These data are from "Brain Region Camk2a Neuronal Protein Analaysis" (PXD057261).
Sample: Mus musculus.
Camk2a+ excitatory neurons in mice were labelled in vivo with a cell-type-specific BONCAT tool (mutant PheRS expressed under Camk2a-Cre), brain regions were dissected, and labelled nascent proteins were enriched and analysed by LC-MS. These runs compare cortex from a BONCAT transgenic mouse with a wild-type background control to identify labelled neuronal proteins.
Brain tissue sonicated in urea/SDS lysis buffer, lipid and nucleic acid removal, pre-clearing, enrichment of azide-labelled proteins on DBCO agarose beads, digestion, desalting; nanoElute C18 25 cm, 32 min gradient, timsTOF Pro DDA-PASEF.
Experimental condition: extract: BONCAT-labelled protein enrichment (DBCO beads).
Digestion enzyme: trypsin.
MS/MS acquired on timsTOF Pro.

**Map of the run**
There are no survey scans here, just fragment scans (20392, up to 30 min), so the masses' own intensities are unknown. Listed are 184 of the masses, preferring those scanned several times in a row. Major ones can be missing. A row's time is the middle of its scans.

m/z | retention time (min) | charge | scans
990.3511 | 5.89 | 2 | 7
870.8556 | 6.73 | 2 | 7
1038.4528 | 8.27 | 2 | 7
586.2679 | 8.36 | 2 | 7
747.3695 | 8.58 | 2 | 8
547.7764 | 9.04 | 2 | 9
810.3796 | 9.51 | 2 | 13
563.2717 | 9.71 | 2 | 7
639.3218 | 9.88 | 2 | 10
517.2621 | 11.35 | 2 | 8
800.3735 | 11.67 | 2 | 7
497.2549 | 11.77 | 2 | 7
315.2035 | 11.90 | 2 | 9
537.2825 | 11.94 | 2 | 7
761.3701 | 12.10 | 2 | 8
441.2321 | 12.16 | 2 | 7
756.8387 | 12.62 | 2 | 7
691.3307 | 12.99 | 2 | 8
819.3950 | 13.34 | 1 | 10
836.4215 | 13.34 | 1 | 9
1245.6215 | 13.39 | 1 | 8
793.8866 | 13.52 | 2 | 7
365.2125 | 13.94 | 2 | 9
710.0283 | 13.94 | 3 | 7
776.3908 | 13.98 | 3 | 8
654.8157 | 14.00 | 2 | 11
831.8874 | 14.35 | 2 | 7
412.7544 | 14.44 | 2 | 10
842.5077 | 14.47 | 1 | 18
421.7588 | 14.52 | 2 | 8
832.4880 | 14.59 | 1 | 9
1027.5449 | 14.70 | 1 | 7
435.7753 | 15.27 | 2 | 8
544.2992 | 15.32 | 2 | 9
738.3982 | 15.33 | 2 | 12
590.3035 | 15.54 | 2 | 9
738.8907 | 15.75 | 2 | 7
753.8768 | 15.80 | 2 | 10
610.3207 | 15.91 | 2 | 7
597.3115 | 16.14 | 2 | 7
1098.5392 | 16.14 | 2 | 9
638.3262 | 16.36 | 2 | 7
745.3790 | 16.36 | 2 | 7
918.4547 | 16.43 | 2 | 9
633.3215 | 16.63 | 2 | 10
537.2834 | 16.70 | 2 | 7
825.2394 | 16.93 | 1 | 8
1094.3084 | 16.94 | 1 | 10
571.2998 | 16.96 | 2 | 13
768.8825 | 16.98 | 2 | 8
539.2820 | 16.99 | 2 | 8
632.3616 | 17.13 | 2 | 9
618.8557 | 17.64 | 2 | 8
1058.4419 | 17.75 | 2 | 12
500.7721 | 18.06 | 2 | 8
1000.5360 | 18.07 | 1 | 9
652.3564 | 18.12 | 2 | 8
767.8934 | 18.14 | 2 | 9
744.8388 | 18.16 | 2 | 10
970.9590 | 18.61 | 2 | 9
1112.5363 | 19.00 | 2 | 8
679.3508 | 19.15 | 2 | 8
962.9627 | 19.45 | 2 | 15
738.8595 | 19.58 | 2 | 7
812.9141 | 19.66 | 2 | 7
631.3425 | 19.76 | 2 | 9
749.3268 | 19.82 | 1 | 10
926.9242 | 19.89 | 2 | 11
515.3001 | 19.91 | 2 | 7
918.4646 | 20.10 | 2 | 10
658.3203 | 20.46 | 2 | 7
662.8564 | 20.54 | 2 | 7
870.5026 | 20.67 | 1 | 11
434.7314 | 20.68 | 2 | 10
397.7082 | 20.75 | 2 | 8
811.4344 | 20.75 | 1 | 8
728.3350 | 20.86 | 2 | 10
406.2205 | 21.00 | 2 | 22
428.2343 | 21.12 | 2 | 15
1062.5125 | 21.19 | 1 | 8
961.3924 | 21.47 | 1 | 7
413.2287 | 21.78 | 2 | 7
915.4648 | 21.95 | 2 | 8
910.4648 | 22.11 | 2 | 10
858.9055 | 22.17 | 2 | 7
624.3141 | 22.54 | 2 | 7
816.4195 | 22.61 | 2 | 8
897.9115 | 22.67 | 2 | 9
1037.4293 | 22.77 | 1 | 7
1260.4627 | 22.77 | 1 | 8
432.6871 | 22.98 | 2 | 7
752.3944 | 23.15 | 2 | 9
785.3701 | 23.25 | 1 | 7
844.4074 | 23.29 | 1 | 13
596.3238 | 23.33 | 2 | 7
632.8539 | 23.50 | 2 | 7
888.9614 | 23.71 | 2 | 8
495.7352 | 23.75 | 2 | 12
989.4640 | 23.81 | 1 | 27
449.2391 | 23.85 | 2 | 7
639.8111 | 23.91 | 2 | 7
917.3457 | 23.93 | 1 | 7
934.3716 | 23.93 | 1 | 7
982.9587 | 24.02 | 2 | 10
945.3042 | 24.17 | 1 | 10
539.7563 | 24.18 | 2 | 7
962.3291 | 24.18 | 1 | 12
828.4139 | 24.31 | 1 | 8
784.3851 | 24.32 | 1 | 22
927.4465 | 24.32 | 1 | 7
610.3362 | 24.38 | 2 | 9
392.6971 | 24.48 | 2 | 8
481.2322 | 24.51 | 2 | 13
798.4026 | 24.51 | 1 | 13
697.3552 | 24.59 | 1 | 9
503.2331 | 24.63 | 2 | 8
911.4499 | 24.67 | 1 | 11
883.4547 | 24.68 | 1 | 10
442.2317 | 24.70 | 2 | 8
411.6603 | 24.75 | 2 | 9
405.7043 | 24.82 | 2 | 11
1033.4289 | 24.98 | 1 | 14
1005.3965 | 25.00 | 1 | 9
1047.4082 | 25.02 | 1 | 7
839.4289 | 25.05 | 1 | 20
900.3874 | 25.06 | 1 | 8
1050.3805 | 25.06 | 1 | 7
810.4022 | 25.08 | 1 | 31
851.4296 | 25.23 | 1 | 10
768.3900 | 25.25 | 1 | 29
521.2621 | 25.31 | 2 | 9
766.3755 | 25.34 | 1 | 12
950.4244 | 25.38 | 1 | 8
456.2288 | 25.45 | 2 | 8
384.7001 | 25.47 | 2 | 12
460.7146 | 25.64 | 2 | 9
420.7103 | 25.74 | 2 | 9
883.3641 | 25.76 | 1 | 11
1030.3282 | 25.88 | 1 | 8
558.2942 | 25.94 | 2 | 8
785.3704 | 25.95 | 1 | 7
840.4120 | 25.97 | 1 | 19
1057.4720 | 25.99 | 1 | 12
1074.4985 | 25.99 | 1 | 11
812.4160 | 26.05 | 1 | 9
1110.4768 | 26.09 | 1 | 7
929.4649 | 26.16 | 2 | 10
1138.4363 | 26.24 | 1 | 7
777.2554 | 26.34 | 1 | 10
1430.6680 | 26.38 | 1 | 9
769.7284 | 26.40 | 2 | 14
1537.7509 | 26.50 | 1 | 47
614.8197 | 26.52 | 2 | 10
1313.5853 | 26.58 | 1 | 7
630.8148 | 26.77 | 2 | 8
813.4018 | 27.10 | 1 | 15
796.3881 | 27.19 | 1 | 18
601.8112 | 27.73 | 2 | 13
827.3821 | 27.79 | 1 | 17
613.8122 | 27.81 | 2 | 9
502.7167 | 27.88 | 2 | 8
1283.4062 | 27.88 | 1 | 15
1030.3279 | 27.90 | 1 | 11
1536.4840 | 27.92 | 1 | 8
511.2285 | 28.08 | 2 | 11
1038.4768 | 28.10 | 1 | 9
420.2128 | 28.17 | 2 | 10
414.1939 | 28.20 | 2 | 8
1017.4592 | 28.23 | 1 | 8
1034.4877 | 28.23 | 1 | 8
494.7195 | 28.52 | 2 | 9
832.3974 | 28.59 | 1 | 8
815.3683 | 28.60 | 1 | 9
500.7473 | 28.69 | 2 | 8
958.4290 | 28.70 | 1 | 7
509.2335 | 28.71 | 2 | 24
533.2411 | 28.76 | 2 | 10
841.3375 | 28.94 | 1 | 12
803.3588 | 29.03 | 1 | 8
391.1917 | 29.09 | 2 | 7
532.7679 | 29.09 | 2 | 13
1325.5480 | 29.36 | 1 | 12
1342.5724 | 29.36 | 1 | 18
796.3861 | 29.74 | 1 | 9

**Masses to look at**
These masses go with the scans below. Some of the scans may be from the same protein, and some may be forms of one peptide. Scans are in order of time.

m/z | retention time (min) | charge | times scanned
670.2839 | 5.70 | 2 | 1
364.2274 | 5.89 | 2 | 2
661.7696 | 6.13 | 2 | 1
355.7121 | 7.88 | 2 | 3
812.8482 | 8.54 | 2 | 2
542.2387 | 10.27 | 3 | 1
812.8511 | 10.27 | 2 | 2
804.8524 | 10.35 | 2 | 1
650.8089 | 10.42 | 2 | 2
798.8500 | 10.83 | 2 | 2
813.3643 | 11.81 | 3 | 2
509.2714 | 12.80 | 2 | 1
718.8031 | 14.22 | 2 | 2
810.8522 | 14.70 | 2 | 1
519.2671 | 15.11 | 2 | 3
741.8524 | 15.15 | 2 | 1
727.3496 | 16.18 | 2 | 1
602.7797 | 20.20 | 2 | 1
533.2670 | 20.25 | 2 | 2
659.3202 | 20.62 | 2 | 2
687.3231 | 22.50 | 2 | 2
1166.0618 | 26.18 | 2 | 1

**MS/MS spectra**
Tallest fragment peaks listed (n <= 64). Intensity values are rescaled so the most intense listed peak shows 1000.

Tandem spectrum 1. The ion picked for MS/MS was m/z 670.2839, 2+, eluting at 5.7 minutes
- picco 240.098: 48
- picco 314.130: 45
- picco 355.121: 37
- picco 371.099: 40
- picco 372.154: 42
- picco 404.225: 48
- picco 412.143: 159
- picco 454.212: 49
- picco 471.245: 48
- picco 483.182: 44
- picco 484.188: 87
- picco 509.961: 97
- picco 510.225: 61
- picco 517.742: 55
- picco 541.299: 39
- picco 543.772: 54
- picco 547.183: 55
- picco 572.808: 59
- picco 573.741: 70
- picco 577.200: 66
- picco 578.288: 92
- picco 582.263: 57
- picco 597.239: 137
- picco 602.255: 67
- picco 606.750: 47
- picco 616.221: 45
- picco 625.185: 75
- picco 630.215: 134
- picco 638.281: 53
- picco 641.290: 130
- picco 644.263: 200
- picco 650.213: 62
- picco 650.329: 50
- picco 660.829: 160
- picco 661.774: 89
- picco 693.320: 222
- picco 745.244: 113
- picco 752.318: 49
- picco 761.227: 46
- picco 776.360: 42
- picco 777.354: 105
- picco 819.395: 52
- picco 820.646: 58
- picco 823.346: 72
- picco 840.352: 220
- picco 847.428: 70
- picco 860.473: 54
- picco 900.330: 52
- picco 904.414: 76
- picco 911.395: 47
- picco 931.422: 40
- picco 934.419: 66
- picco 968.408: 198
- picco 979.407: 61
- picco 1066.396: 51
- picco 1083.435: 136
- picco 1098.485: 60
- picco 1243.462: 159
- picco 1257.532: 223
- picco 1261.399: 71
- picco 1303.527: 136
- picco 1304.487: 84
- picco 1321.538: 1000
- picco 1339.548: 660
Ion assignments: 240.098 b2-NH3, 355.121 b3-NH3, 372.154 b3, 404.225 y3, 412.143 b4-NH3, 483.182 b5-NH3, 578.288 y5, 597.239 y11-H2O²⁺, 630.215 b6-NH3, 638.281 parent-CH4SO²⁺, 661.774 parent-NH3²⁺, 693.320 y6, 745.244 b7-NH3, 840.352 y7, 904.414 y9-CH4SO, 911.395 y8, 968.408 y9, 1066.396 y10-NH3, 1083.435 y10, 1339.548 parent
Possible identities:
- QQDGAM(ox)DSSQTR, probability 99%
Source protein: Calcium-transporting ATPase (Atp2b3, Q0VF55)

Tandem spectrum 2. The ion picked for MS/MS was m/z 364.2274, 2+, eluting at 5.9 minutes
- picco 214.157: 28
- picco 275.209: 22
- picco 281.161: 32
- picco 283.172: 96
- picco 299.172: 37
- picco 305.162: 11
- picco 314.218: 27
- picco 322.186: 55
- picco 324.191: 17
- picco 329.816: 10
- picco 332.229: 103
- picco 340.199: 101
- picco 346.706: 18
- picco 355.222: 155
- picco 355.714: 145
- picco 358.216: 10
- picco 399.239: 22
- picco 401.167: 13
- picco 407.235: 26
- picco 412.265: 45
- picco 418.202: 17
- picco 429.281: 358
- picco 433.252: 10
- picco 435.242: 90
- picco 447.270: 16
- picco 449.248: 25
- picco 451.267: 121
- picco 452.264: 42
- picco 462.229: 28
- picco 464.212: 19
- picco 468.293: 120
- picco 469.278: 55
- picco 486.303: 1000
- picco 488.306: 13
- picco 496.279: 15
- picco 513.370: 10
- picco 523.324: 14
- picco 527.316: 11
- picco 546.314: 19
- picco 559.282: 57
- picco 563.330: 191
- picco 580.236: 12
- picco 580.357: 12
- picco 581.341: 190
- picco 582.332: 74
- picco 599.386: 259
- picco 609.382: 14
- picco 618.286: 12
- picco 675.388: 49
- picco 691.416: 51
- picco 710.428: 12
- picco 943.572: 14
Ion assignments: 214.157 a2, 275.209 y2, 281.161 b3-H2O, 299.172 b3, 314.218 y3-H2O, 332.229 y3, 340.199 GPGK internal, 355.222 parent-H2O²⁺, 355.714 parent-NH3²⁺, 429.281 y4, 469.278 y5-NH3, 486.303 y5, 563.330 b6-H2O, 581.341 b6, 599.386 y6
Possible identities:
- QLGPGKK, probability 99%
Source protein: Excitatory amino acid transporter 2 (Slc1a2, P43006)

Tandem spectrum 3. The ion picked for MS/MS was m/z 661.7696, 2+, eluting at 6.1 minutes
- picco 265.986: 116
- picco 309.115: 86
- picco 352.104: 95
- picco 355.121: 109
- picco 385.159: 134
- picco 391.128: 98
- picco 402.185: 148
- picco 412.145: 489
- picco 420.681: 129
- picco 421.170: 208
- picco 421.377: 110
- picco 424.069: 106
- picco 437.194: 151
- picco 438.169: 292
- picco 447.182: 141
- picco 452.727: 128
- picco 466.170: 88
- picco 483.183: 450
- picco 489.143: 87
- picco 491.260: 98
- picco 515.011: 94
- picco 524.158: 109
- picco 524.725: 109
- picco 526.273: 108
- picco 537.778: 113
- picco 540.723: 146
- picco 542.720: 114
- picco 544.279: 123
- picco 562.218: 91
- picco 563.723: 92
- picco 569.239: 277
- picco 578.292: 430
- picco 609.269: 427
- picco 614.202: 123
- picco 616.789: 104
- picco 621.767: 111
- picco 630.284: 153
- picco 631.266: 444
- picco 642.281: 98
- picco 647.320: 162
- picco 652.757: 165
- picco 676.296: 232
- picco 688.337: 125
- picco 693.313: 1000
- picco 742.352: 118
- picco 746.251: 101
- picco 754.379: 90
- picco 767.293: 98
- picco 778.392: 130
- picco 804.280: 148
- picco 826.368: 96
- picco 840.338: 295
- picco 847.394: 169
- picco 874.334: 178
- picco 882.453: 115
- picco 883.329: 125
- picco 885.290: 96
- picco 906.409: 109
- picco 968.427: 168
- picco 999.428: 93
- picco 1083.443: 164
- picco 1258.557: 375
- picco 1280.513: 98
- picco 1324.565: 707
Relative to scan 1, this peptide measures about 17.03 Da lighter. Shared peaks include scan 1's y5, y6, y7, y9 and y10. Moved by the same mass: that scan's b3 to 355.121.
Ion assignments: 355.121 b3, 391.128 DGAM(ox) internal, 412.145 b4, 420.681 y7²⁺, 483.183 b5, 491.260 y4, 578.292 y5, 652.757 parent-H2O²⁺, 676.296 y6-NH3, 693.313 y6, 840.338 y7, 847.394 y8-CH4SO, 968.427 y9, 1083.443 y10
Possible identities:
- (pyro)-QQDGAM(ox)DSSQTR, probability 99%
Source protein: Calcium-transporting ATPase (Atp2b3, Q0VF55)

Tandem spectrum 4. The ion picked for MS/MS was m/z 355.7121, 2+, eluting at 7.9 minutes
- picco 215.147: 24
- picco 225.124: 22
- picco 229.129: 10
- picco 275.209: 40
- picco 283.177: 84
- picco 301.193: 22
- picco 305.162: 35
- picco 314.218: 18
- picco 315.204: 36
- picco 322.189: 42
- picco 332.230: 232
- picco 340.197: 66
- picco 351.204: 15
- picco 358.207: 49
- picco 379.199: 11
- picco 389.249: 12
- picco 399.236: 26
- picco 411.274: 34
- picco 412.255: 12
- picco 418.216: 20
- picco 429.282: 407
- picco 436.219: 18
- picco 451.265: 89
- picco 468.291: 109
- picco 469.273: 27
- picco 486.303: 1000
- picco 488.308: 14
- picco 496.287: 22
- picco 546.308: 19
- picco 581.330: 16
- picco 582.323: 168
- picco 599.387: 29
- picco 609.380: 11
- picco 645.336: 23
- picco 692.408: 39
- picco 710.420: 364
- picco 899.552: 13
Against scan 2, this peptide measures about 17.03 Da lighter. Shared peaks include scan 2's y2, y3, y4, y5 and y6.
Ion assignments: 215.147 y4²⁺, 225.124 b2, 275.209 y2, 283.177 PGK internal, 314.218 y3-H2O, 315.204 y3-NH3, 332.230 y3, 340.197 GPGK internal, 351.204 a4, 379.199 b4, 411.274 y4-H2O, 412.255 y4-NH3, 418.216 b5-H2O, 429.282 y4, 436.219 b5, 469.273 y5-NH3, 486.303 y5, 546.308 b6-H2O, 599.387 y6, 710.420 parent
Possible identities:
- (pyro)-QLGPGKK, probability 99%
Source protein: Excitatory amino acid transporter 2 (Slc1a2, P43006)

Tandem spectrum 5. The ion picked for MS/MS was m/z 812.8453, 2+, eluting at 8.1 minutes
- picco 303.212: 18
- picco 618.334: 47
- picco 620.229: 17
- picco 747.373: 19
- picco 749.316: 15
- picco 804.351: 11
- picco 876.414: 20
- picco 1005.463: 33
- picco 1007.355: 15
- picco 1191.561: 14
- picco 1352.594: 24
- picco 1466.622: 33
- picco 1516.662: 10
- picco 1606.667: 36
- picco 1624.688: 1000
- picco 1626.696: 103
Ion assignments: 303.212 y2, 618.334 y4, 620.229 b6, 747.373 y5, 876.414 y6, 1005.463 y7, 1007.355 b9, 1191.561 y9, 1466.622 y11, 1624.688 parent
Possible identities:
- SADC(cam)SVEEEPW(diox)KR, probability 85%
Source protein: Excitatory amino acid transporter 2 (Slc1a2, P43006)

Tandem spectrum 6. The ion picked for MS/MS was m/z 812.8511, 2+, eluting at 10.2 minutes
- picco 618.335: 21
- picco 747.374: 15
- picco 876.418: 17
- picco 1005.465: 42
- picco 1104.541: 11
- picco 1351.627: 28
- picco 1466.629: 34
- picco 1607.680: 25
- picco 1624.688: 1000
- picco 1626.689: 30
Ion assignments: 618.335 y4, 747.374 y5, 876.418 y6, 1005.465 y7, 1104.541 y8, 1466.629 y11, 1624.688 parent
Possible identities:
- SADC(cam)SVEEEPW(diox)KR, probability 35%
Source protein: Excitatory amino acid transporter 2 (Slc1a2, P43006), if the peptide is right

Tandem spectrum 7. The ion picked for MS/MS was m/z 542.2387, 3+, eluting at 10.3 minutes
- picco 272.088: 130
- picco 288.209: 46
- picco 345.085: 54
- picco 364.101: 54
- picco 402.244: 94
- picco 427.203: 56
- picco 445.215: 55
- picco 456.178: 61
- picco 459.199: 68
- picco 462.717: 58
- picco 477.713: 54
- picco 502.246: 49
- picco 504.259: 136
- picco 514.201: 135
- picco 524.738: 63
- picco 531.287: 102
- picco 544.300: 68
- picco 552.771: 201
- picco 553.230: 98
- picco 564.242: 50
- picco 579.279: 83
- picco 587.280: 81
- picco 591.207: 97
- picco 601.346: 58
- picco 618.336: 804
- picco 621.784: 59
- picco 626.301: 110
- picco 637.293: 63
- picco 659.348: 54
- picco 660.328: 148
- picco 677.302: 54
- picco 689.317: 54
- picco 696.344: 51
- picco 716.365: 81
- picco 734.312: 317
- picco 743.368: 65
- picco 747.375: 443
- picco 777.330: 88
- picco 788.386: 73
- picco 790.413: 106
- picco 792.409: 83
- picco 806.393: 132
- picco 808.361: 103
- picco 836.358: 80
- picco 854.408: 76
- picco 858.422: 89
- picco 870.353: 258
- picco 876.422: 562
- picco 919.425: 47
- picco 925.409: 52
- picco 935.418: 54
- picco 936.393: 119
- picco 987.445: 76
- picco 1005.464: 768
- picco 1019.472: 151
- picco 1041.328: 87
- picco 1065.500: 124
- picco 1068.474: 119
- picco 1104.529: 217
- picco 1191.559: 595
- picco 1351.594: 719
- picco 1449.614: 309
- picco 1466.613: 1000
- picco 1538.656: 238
Same neutral mass as scan 5, at another charge, but 2 min later. The peaks in common include that scan's y4, y5, y6, y7, y9 and y11.
Ion assignments: 504.259 y3-NH3, 552.771 y8²⁺, 587.280 y9-H2O²⁺, 618.336 y4, 747.375 y5, 858.422 y6-H2O, 876.422 y6, 987.445 y7-H2O, 1005.464 y7, 1104.529 y8, 1191.559 y9, 1351.594 y10, 1449.614 y11-NH3, 1466.613 y11
Possible identities:
- SADC(cam)SVEEEPW(diox)KR, probability 85%
Source protein: Excitatory amino acid transporter 2 (Slc1a2, P43006)

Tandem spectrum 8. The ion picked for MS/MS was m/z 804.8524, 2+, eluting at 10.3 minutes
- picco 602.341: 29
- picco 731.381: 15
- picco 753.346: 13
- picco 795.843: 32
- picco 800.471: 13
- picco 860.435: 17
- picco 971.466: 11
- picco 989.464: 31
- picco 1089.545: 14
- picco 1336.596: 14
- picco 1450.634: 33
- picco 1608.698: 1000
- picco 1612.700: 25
Ion assignments: 602.341 y4, 731.381 y5, 795.843 parent-H2O²⁺, 860.435 y6, 971.466 y7-H2O, 989.464 y7, 1450.634 y11, 1608.698 parent
Possible identities:
- SADC(cam)SVEEEPW(ox)KR, probability 30%
- SADC(cam)SVEEEP(ox)WKR, probability 5%
Source protein: Excitatory amino acid transporter 2 (Slc1a2, P43006), if the peptide is right

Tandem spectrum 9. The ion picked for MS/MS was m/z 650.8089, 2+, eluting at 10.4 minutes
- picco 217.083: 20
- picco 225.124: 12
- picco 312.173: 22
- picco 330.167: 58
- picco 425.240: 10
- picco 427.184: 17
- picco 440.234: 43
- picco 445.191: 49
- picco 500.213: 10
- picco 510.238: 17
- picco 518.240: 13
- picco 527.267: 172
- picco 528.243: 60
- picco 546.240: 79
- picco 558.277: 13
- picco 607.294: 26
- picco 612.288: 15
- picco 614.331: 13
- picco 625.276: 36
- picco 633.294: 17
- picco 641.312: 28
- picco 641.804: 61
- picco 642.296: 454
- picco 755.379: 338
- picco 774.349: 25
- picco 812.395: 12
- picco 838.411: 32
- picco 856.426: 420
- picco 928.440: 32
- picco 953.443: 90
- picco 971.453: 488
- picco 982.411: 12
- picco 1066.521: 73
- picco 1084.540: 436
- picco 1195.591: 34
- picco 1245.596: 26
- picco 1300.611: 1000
Ion assignments: 217.083 b2, 312.173 y2, 330.167 b3, 427.184 b4-H2O, 440.234 y3, 445.191 b4, 510.238 y4-NH3, 527.267 y4, 546.240 b5, 607.294 y10²⁺, 625.276 y5-NH3, 641.312 b6-H2O, 641.804 parent-H2O²⁺, 642.296 y5, 755.379 y6, 774.349 b7, 838.411 y7-H2O, 856.426 y7, 953.443 y8-H2O, 971.453 y8, 1066.521 y9-H2O, 1084.540 y9, 1300.611 parent
Possible identities:
- SELDTIDSQHR, probability 99%
Source protein: Excitatory amino acid transporter 2 (Slc1a2, P43006)

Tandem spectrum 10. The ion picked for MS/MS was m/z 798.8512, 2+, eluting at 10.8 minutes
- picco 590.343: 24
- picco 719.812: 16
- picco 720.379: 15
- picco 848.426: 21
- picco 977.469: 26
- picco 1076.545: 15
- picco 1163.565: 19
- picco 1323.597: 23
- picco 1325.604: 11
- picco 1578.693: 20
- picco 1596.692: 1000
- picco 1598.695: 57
Ion assignments: 590.343 y4, 719.812 y11²⁺, 848.426 y6, 977.469 y7, 1076.545 y8, 1163.565 y9, 1323.597 y10, 1596.692 parent
Possible identities:
- SADC(cam)SVEEEPW(kyn)KR, probability 35%
Source protein: Excitatory amino acid transporter 2 (Slc1a2, P43006), if the peptide is right

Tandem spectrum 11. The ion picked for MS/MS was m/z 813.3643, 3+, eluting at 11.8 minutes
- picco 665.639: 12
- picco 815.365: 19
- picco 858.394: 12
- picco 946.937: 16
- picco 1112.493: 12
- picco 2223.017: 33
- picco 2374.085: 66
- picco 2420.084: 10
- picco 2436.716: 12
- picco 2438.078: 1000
Ion assignments: 946.937 y15²⁺, 2438.078 parent
Possible identities:
- SELDTIDSQHRM(ox)QEDIEM(ox)TK, probability 60%
Source protein: Excitatory amino acid transporter 2 (Slc1a2, P43006), if the peptide is right

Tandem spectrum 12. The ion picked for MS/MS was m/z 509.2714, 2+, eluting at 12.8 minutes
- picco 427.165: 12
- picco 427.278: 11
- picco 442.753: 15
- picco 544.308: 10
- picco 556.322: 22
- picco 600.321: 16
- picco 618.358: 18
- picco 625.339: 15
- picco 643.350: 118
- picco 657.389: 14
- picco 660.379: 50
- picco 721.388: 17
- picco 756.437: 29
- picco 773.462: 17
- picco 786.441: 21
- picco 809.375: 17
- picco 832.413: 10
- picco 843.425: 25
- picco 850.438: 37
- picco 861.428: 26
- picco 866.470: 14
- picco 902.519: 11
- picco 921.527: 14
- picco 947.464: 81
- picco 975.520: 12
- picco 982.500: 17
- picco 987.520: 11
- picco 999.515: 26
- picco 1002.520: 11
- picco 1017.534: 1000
Ion assignments: 427.278 y3-NH3, 442.753 y7-H2O²⁺, 556.322 y4-NH3, 643.350 y5-NH3, 660.379 y5, 756.437 y6-NH3, 773.462 y6, 843.425 b7, 902.519 y7, 1017.534 parent
Possible identities:
- (fo)-SEISELRR, probability 85%
- S(fo)EISELRR, probability 5%
Source protein: Keratin, type I cytoskeletal 14 (KRT14, P02533, Homo sapiens) (or a close relative), a common contaminant

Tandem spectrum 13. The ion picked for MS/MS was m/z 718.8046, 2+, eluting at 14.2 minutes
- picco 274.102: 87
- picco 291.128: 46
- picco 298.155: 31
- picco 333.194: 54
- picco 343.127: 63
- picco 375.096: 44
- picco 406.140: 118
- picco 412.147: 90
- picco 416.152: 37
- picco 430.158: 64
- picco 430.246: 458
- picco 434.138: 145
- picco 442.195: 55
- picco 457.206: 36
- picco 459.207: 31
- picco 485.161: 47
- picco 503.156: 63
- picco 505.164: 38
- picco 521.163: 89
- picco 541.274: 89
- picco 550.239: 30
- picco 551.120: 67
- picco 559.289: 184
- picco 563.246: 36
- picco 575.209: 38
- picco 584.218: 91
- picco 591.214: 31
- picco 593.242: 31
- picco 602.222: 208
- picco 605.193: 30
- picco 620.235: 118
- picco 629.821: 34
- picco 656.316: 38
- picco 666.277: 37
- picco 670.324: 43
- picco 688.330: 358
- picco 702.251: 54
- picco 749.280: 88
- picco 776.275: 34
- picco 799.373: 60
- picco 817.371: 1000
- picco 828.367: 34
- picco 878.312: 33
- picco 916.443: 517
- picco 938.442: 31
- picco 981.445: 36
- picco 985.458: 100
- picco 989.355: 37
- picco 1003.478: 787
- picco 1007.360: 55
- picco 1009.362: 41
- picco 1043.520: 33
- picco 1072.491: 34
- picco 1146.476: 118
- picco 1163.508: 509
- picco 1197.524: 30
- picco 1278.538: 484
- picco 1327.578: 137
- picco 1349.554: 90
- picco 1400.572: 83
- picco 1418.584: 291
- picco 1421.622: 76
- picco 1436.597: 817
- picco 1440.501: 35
Compared with scan 5, this peptide measures about 188.08 Da lighter. Shared peaks include scan 5's b6 and b9. Shifted by that mass: scan 5's y4 to 430.246 (y3 here), y5 to 559.289 (y4 here), y6 to 688.330 (y5 here), y7 to 817.371 (y6 here), y9 to 1003.478 (y8 here).
Ion assignments: 274.102 b3, 333.194 y2, 406.140 a4, 430.246 y3, 434.138 b4, 503.156 b5-H2O, 521.163 b5, 541.274 y4-H2O, 559.289 y4, 602.222 b6-H2O, 620.235 b6, 666.277 y11-H2O²⁺, 670.324 y5-H2O, 688.330 y5, 749.280 b7, 799.373 y6-H2O, 817.371 y6, 878.312 b8, 916.443 y7, 985.458 y8-H2O, 989.355 b9-H2O, 1003.478 y8, 1007.360 b9, 1146.476 y9-NH3, 1163.508 y9, 1278.538 y10, 1349.554 y11, 1436.597 parent
Possible identities:
- SADC(cam)SVEEEPWK, probability 99%
Source protein: Excitatory amino acid transporter 2 (Slc1a2, P43006)

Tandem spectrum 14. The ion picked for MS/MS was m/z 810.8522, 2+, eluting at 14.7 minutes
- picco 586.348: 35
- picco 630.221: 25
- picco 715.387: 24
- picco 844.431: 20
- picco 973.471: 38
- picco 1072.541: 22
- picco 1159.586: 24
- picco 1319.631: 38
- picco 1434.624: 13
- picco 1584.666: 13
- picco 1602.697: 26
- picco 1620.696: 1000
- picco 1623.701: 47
Ion assignments: 586.348 y4, 630.221 b6-H2O, 715.387 y5, 844.431 y6, 973.471 y7, 1072.541 y8, 1159.586 y9, 1434.624 y11, 1620.696 parent
Possible identities:
- (fo)-SADC(cam)SVEEEPWKR, probability 80%
- S(fo)ADC(cam)SVEEEPWKR, probability 5%
Source protein: Excitatory amino acid transporter 2 (Slc1a2, P43006)

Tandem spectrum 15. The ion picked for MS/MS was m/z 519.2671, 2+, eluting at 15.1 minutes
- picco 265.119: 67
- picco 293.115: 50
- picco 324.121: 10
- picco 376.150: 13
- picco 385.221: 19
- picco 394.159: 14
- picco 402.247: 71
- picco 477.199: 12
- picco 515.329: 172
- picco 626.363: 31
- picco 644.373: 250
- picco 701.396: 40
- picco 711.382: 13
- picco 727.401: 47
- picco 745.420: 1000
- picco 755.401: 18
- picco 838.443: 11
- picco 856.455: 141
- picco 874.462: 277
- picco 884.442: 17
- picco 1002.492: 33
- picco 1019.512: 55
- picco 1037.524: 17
Ion assignments: 265.119 a2, 293.115 b2, 376.150 b3-H2O, 385.221 y3-NH3, 394.159 b3, 402.247 y3, 515.329 y4, 626.363 y5-H2O, 644.373 y5, 727.401 y6-H2O, 745.420 y6, 856.455 y7-H2O, 874.462 y7, 1037.524 parent
Possible identities:
- YETELNLR, probability 99%
Source protein: Keratin, type I cytoskeletal 14 (KRT14, P02533, Homo sapiens) (or a close relative), a common contaminant

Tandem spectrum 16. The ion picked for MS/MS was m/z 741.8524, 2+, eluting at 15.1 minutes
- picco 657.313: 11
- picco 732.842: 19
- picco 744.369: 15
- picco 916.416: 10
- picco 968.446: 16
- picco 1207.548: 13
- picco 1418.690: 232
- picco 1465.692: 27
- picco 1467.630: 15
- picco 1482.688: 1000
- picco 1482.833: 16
Ion assignments: 732.842 parent-H2O²⁺, 916.416 b7, 1207.548 b9, 1482.688 parent
Possible identities:
- (fo)-ILNEM(ox)RDQYEK, probability 35%
Source protein: Keratin, type I cytoskeletal 14 (KRT14, P02533, Homo sapiens) (or a close relative), a common contaminant, if the peptide is right

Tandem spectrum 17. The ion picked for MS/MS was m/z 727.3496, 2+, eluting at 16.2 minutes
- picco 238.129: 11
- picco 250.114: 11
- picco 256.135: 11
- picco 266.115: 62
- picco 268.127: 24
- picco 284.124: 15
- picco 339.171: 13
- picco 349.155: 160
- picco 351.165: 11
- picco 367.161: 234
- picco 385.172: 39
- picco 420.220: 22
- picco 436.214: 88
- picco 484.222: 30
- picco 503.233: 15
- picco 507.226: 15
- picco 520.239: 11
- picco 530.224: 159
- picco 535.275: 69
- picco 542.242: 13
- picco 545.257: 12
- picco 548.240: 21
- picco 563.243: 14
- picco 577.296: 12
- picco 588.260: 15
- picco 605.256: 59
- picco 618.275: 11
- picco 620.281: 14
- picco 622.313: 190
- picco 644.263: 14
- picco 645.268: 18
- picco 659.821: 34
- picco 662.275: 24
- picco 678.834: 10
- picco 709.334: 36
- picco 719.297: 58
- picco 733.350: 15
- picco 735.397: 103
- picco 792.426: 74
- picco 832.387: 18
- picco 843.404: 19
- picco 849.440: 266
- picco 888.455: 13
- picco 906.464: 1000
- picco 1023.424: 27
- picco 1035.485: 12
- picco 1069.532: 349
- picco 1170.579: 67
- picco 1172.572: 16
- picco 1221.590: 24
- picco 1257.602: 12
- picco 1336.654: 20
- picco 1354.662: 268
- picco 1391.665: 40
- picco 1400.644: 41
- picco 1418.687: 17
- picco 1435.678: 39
Ion assignments: 266.115 b3-H2O, 284.124 b3, 367.161 b4-H2O, 385.172 b4, 436.214 y4, 520.239 a5, 530.224 b5-H2O, 535.275 y5, 548.240 b5, 563.243 PSTYGG internal, 605.256 b6, 622.313 y6, 644.263 b7-H2O, 662.275 b7, 719.297 b8, 735.397 y7, 792.426 y8, 832.387 b9, 849.440 y9, 888.455 y10-H2O, 906.464 y10, 1069.532 y11, 1170.579 y12, 1257.602 y13, 1336.654 y14-H2O, 1354.662 y14
Possible identities:
- (fo)-APSTYGGGLSVSSSR, probability 90%
Source protein: Keratin, type I cytoskeletal 14 (KRT14, P02533, Homo sapiens) (or a close relative), a common contaminant

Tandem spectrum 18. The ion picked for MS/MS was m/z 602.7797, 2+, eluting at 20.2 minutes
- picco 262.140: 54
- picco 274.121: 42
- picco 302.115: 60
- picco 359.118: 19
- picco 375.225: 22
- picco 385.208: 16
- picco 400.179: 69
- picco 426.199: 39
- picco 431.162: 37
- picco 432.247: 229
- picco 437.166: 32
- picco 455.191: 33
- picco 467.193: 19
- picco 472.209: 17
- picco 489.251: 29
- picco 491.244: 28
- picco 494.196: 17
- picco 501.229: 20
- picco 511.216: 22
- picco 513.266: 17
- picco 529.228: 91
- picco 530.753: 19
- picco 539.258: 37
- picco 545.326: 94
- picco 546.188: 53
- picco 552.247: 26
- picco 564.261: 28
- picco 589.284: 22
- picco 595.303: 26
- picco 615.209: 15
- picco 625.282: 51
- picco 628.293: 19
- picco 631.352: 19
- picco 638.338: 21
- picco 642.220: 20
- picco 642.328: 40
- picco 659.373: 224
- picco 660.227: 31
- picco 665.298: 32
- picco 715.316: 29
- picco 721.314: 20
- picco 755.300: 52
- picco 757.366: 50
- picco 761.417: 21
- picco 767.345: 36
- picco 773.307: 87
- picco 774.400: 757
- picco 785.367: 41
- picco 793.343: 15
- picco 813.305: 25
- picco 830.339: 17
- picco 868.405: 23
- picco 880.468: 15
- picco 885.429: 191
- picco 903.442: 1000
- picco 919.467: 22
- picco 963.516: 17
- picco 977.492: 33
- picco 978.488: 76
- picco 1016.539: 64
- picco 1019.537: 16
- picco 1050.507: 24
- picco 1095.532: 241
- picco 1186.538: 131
Ion assignments: 262.140 y2, 274.121 a2, 302.115 b2, 359.118 EDN internal, 375.225 y3, 431.162 b3, 432.247 y4, 545.326 y5, 546.188 b4, 642.220 b5-H2O, 659.373 y6, 660.227 b5, 755.300 b6-H2O, 757.366 y7-NH3, 773.307 b6, 774.400 y7, 813.305 b7-NH3, 830.339 b7, 885.429 y8-H2O, 903.442 y8, 1016.539 y9
Possible identities:
- (fo)-C(cam)LEDNLGIDK, probability 90%
Source protein: Excitatory amino acid transporter 2 (Slc1a2, P43006)

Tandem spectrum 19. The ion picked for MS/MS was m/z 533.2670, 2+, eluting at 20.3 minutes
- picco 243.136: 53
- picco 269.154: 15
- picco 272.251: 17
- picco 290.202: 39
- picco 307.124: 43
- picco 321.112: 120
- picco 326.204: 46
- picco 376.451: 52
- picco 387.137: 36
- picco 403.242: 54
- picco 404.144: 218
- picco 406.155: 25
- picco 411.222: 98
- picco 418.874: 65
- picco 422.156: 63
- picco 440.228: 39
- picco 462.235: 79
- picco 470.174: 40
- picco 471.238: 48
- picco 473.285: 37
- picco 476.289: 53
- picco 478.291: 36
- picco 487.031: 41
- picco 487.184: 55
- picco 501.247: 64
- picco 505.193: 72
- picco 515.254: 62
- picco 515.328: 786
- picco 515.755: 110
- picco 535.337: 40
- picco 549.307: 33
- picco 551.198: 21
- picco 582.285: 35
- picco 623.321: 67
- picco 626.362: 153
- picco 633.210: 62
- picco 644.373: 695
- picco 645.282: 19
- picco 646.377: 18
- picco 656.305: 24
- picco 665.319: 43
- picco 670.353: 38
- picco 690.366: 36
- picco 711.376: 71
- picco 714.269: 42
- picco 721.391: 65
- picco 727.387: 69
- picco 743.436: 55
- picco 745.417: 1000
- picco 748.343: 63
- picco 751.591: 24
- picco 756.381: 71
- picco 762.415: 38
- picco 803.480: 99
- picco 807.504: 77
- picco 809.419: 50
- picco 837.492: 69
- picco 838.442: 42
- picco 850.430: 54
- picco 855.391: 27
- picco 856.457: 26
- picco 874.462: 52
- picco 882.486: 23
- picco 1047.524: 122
Relative to scan 15, this peptide measures about 28.00 Da heavier. Shared peaks include that scan's y4, y5, y6 and y7. Moved by the same mass: scan 15's b3 to 422.156.
Ion assignments: 243.136 EL internal, 404.144 b3-H2O, 422.156 b3, 515.328 y4, 551.198 b4, 626.362 y5-H2O, 644.373 y5, 745.417 y6, 856.457 y7-H2O, 874.462 y7
Possible identities:
- (fo)-YETELNLR, probability 85%
Source protein: Keratin, type I cytoskeletal 14 (KRT14, P02533, Homo sapiens) (or a close relative), a common contaminant

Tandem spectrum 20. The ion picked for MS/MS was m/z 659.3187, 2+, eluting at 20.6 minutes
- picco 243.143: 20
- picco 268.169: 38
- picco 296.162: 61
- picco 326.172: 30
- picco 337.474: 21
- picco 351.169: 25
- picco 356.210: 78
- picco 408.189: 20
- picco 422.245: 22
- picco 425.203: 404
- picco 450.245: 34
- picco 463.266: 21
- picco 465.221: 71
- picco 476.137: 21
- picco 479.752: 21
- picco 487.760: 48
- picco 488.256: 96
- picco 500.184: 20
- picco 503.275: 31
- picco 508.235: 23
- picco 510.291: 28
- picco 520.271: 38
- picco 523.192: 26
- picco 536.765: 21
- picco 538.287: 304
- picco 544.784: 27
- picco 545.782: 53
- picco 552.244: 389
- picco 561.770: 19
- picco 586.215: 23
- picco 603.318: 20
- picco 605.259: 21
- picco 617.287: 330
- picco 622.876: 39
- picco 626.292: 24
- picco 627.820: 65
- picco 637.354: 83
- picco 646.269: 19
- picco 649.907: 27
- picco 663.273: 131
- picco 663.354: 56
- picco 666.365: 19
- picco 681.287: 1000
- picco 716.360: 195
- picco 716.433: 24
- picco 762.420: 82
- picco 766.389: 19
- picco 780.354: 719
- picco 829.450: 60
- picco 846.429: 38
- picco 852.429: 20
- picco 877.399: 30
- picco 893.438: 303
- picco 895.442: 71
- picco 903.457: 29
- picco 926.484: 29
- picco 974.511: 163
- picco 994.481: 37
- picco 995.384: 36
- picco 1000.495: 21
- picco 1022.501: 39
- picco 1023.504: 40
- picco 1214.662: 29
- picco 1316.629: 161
Ion assignments: 296.162 b3, 351.169 y3, 408.189 y4, 425.203 b4, 510.291 a5, 520.271 b5-H2O, 538.287 b5, 552.244 y6, 617.287 y7-CH4SO, 637.354 b6, 663.273 y7-H2O, 681.287 y7, 716.360 y8-CH4SO, 780.354 y8, 893.438 y9
Possible identities:
- (pyro)-QAIELVESGGM(ox)GK, probability 99%
Source protein: Sodium/hydrogen exchanger 1 (Slc9a1, Q61165)
Looks chimeric with: DLNPDVNVFQR, 2+, precursor 658.83. Ions: 450.245 y3, 663.354 y5, 762.420 y6, 974.511 y8

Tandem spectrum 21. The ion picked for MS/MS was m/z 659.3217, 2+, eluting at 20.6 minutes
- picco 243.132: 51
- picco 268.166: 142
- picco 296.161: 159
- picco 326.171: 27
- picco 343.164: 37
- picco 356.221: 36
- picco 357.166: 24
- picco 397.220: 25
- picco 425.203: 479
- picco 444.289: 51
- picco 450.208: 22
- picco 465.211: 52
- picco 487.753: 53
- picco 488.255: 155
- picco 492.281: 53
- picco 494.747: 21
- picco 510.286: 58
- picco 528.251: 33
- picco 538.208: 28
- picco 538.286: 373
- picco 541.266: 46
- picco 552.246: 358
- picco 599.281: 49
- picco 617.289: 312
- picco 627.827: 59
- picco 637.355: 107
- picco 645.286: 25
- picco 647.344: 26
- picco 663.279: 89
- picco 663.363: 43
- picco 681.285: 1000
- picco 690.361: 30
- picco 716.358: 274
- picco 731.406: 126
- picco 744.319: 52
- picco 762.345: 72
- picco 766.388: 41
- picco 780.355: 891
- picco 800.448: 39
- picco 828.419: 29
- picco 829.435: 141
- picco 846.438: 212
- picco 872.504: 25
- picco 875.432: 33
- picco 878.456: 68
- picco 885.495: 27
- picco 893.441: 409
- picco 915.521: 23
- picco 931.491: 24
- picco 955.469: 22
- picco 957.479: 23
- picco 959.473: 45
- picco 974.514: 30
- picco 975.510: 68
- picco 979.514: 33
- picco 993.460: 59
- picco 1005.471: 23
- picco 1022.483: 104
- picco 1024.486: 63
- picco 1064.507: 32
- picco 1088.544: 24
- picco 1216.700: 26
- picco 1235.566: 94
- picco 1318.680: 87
The same precursor as scan 20 and at about the same time. Shared peaks include scan 20's b3, b4, b5, b6, y6, y7, y8 and y9.
Ion assignments: 243.132 IE internal, 268.166 a3, 296.161 b3, 425.203 b4, 465.211 y5, 538.286 b5, 552.246 y6, 617.289 y7-CH4SO, 637.355 b6, 663.279 y7-H2O, 681.285 y7, 716.358 y8-CH4SO, 762.345 y8-H2O, 766.388 b7, 780.355 y8, 829.435 y9-CH4SO, 875.432 y9-H2O, 893.441 y9, 1022.483 y10
Possible identities:
- (pyro)-QAIELVESGGM(ox)GK, probability 99%
Source protein: Sodium/hydrogen exchanger 1 (Slc9a1, Q61165)

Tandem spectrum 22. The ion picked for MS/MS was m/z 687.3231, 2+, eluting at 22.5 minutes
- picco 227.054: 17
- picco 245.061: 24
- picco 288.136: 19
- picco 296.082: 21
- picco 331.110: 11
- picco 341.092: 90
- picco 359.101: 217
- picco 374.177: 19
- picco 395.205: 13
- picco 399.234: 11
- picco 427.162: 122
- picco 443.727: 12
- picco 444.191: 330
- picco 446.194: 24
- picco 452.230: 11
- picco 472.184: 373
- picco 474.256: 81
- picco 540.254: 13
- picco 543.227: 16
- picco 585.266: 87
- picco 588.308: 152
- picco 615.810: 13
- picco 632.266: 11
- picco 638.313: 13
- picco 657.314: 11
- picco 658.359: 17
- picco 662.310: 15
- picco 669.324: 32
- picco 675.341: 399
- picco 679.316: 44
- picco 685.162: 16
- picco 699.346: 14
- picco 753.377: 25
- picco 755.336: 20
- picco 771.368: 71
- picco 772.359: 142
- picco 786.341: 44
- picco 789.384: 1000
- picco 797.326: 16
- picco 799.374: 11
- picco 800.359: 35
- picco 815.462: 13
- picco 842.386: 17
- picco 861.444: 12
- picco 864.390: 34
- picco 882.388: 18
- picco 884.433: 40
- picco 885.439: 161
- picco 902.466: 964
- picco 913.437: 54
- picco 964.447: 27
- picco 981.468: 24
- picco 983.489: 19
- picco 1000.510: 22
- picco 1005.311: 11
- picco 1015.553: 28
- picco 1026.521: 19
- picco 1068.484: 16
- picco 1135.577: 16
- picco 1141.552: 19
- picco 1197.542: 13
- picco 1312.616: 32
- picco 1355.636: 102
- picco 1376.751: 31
Ion assignments: 245.061 b2, 331.110 a3, 341.092 b3-H2O, 359.101 b3, 399.234 y3-H2O, 444.191 a4, 472.184 b4, 585.266 b5, 588.308 y5, 675.341 y6, 771.368 y7-H2O, 772.359 y7-NH3, 786.341 b7, 789.384 y7, 885.439 y8-NH3, 902.466 y8, 1015.553 y9
Possible identities:
- C(pyrocam)TNILNSNGELR, probability 75%
Source protein: Calcium-transporting ATPase (Atp2b3, Q0VF55), if the peptide is right

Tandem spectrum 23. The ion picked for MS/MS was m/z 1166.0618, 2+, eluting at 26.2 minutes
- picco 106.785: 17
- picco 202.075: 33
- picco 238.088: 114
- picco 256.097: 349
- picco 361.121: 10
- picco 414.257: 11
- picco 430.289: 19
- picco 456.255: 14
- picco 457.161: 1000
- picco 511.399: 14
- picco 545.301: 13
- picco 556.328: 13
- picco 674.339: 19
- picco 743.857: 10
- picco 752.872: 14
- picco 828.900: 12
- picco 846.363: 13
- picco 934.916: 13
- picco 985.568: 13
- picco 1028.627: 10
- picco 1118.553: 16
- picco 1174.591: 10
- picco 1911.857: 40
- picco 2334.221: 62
Ion assignments: no assignments
Possible identities: none found

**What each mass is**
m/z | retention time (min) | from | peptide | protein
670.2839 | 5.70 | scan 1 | QQDGAM(ox)DSSQTR | Atp2b3
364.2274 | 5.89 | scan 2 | QLGPGKK | Slc1a2
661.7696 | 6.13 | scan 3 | (pyro)-QQDGAM(ox)DSSQTR | Atp2b3
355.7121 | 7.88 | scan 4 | (pyro)-QLGPGKK | Slc1a2
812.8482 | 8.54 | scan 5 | SADC(cam)SVEEEPW(diox)KR | Slc1a2
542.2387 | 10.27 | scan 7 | SADC(cam)SVEEEPW(diox)KR | Slc1a2
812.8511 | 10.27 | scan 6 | SADC(cam)SVEEEPW(diox)KR (only a guess) | Slc1a2, if the peptide is right
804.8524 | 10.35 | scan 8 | SADC(cam)SVEEEPW(ox)KR (only a guess) | Slc1a2, if the peptide is right
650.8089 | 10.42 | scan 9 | SELDTIDSQHR | Slc1a2
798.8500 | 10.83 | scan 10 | SADC(cam)SVEEEPW(kyn)KR (only a guess) | Slc1a2, if the peptide is right
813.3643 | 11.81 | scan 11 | SELDTIDSQHRM(ox)QEDIEM(ox)TK (uncertain) | Slc1a2, if the peptide is right
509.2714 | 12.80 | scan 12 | (fo)-SEISELRR (site uncertain) | KRT14 of Homo sapiens (or a close relative), a contaminant
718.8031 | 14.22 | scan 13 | SADC(cam)SVEEEPWK | Slc1a2
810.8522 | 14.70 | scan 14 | (fo)-SADC(cam)SVEEEPWKR (site uncertain) | Slc1a2
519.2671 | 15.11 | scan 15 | YETELNLR | KRT14 of Homo sapiens (or a close relative), a contaminant
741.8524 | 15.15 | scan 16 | (fo)-ILNEM(ox)RDQYEK (only a guess) | KRT14 of Homo sapiens (or a close relative), a contaminant, if the peptide is right
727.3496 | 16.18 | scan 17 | (fo)-APSTYGGGLSVSSSR | KRT14 of Homo sapiens (or a close relative), a contaminant
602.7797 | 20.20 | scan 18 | (fo)-C(cam)LEDNLGIDK | Slc1a2
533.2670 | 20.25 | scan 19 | (fo)-YETELNLR | KRT14 of Homo sapiens (or a close relative), a contaminant
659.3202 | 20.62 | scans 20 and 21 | (pyro)-QAIELVESGGM(ox)GK | Slc9a1
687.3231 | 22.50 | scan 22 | C(pyrocam)TNILNSNGELR (uncertain) | Atp2b3, if the peptide is right
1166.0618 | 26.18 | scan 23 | unknown | -

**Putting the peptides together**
- Scans 2, 4, 5, 7, 9, 13, 14 and 18: 5 peptides of Excitatory amino acid transporter 2 (Slc1a2, P43006). These scans cover residues 152-158, 373-382, 498-508 and 558-570 of its 572 residues. Scans 6, 8, 10 and 11 may belong here too.
- Scans 12, 15, 17 and 19: 3 peptides of Keratin, type I cytoskeletal 14 (KRT14, P02533, Homo sapiens), a common contaminant. These scans cover residues 42-56, 204-211 and 329-336 of its 472 residues. 1 of the peptides could also come from a close relative. Scan 16 may belong here too.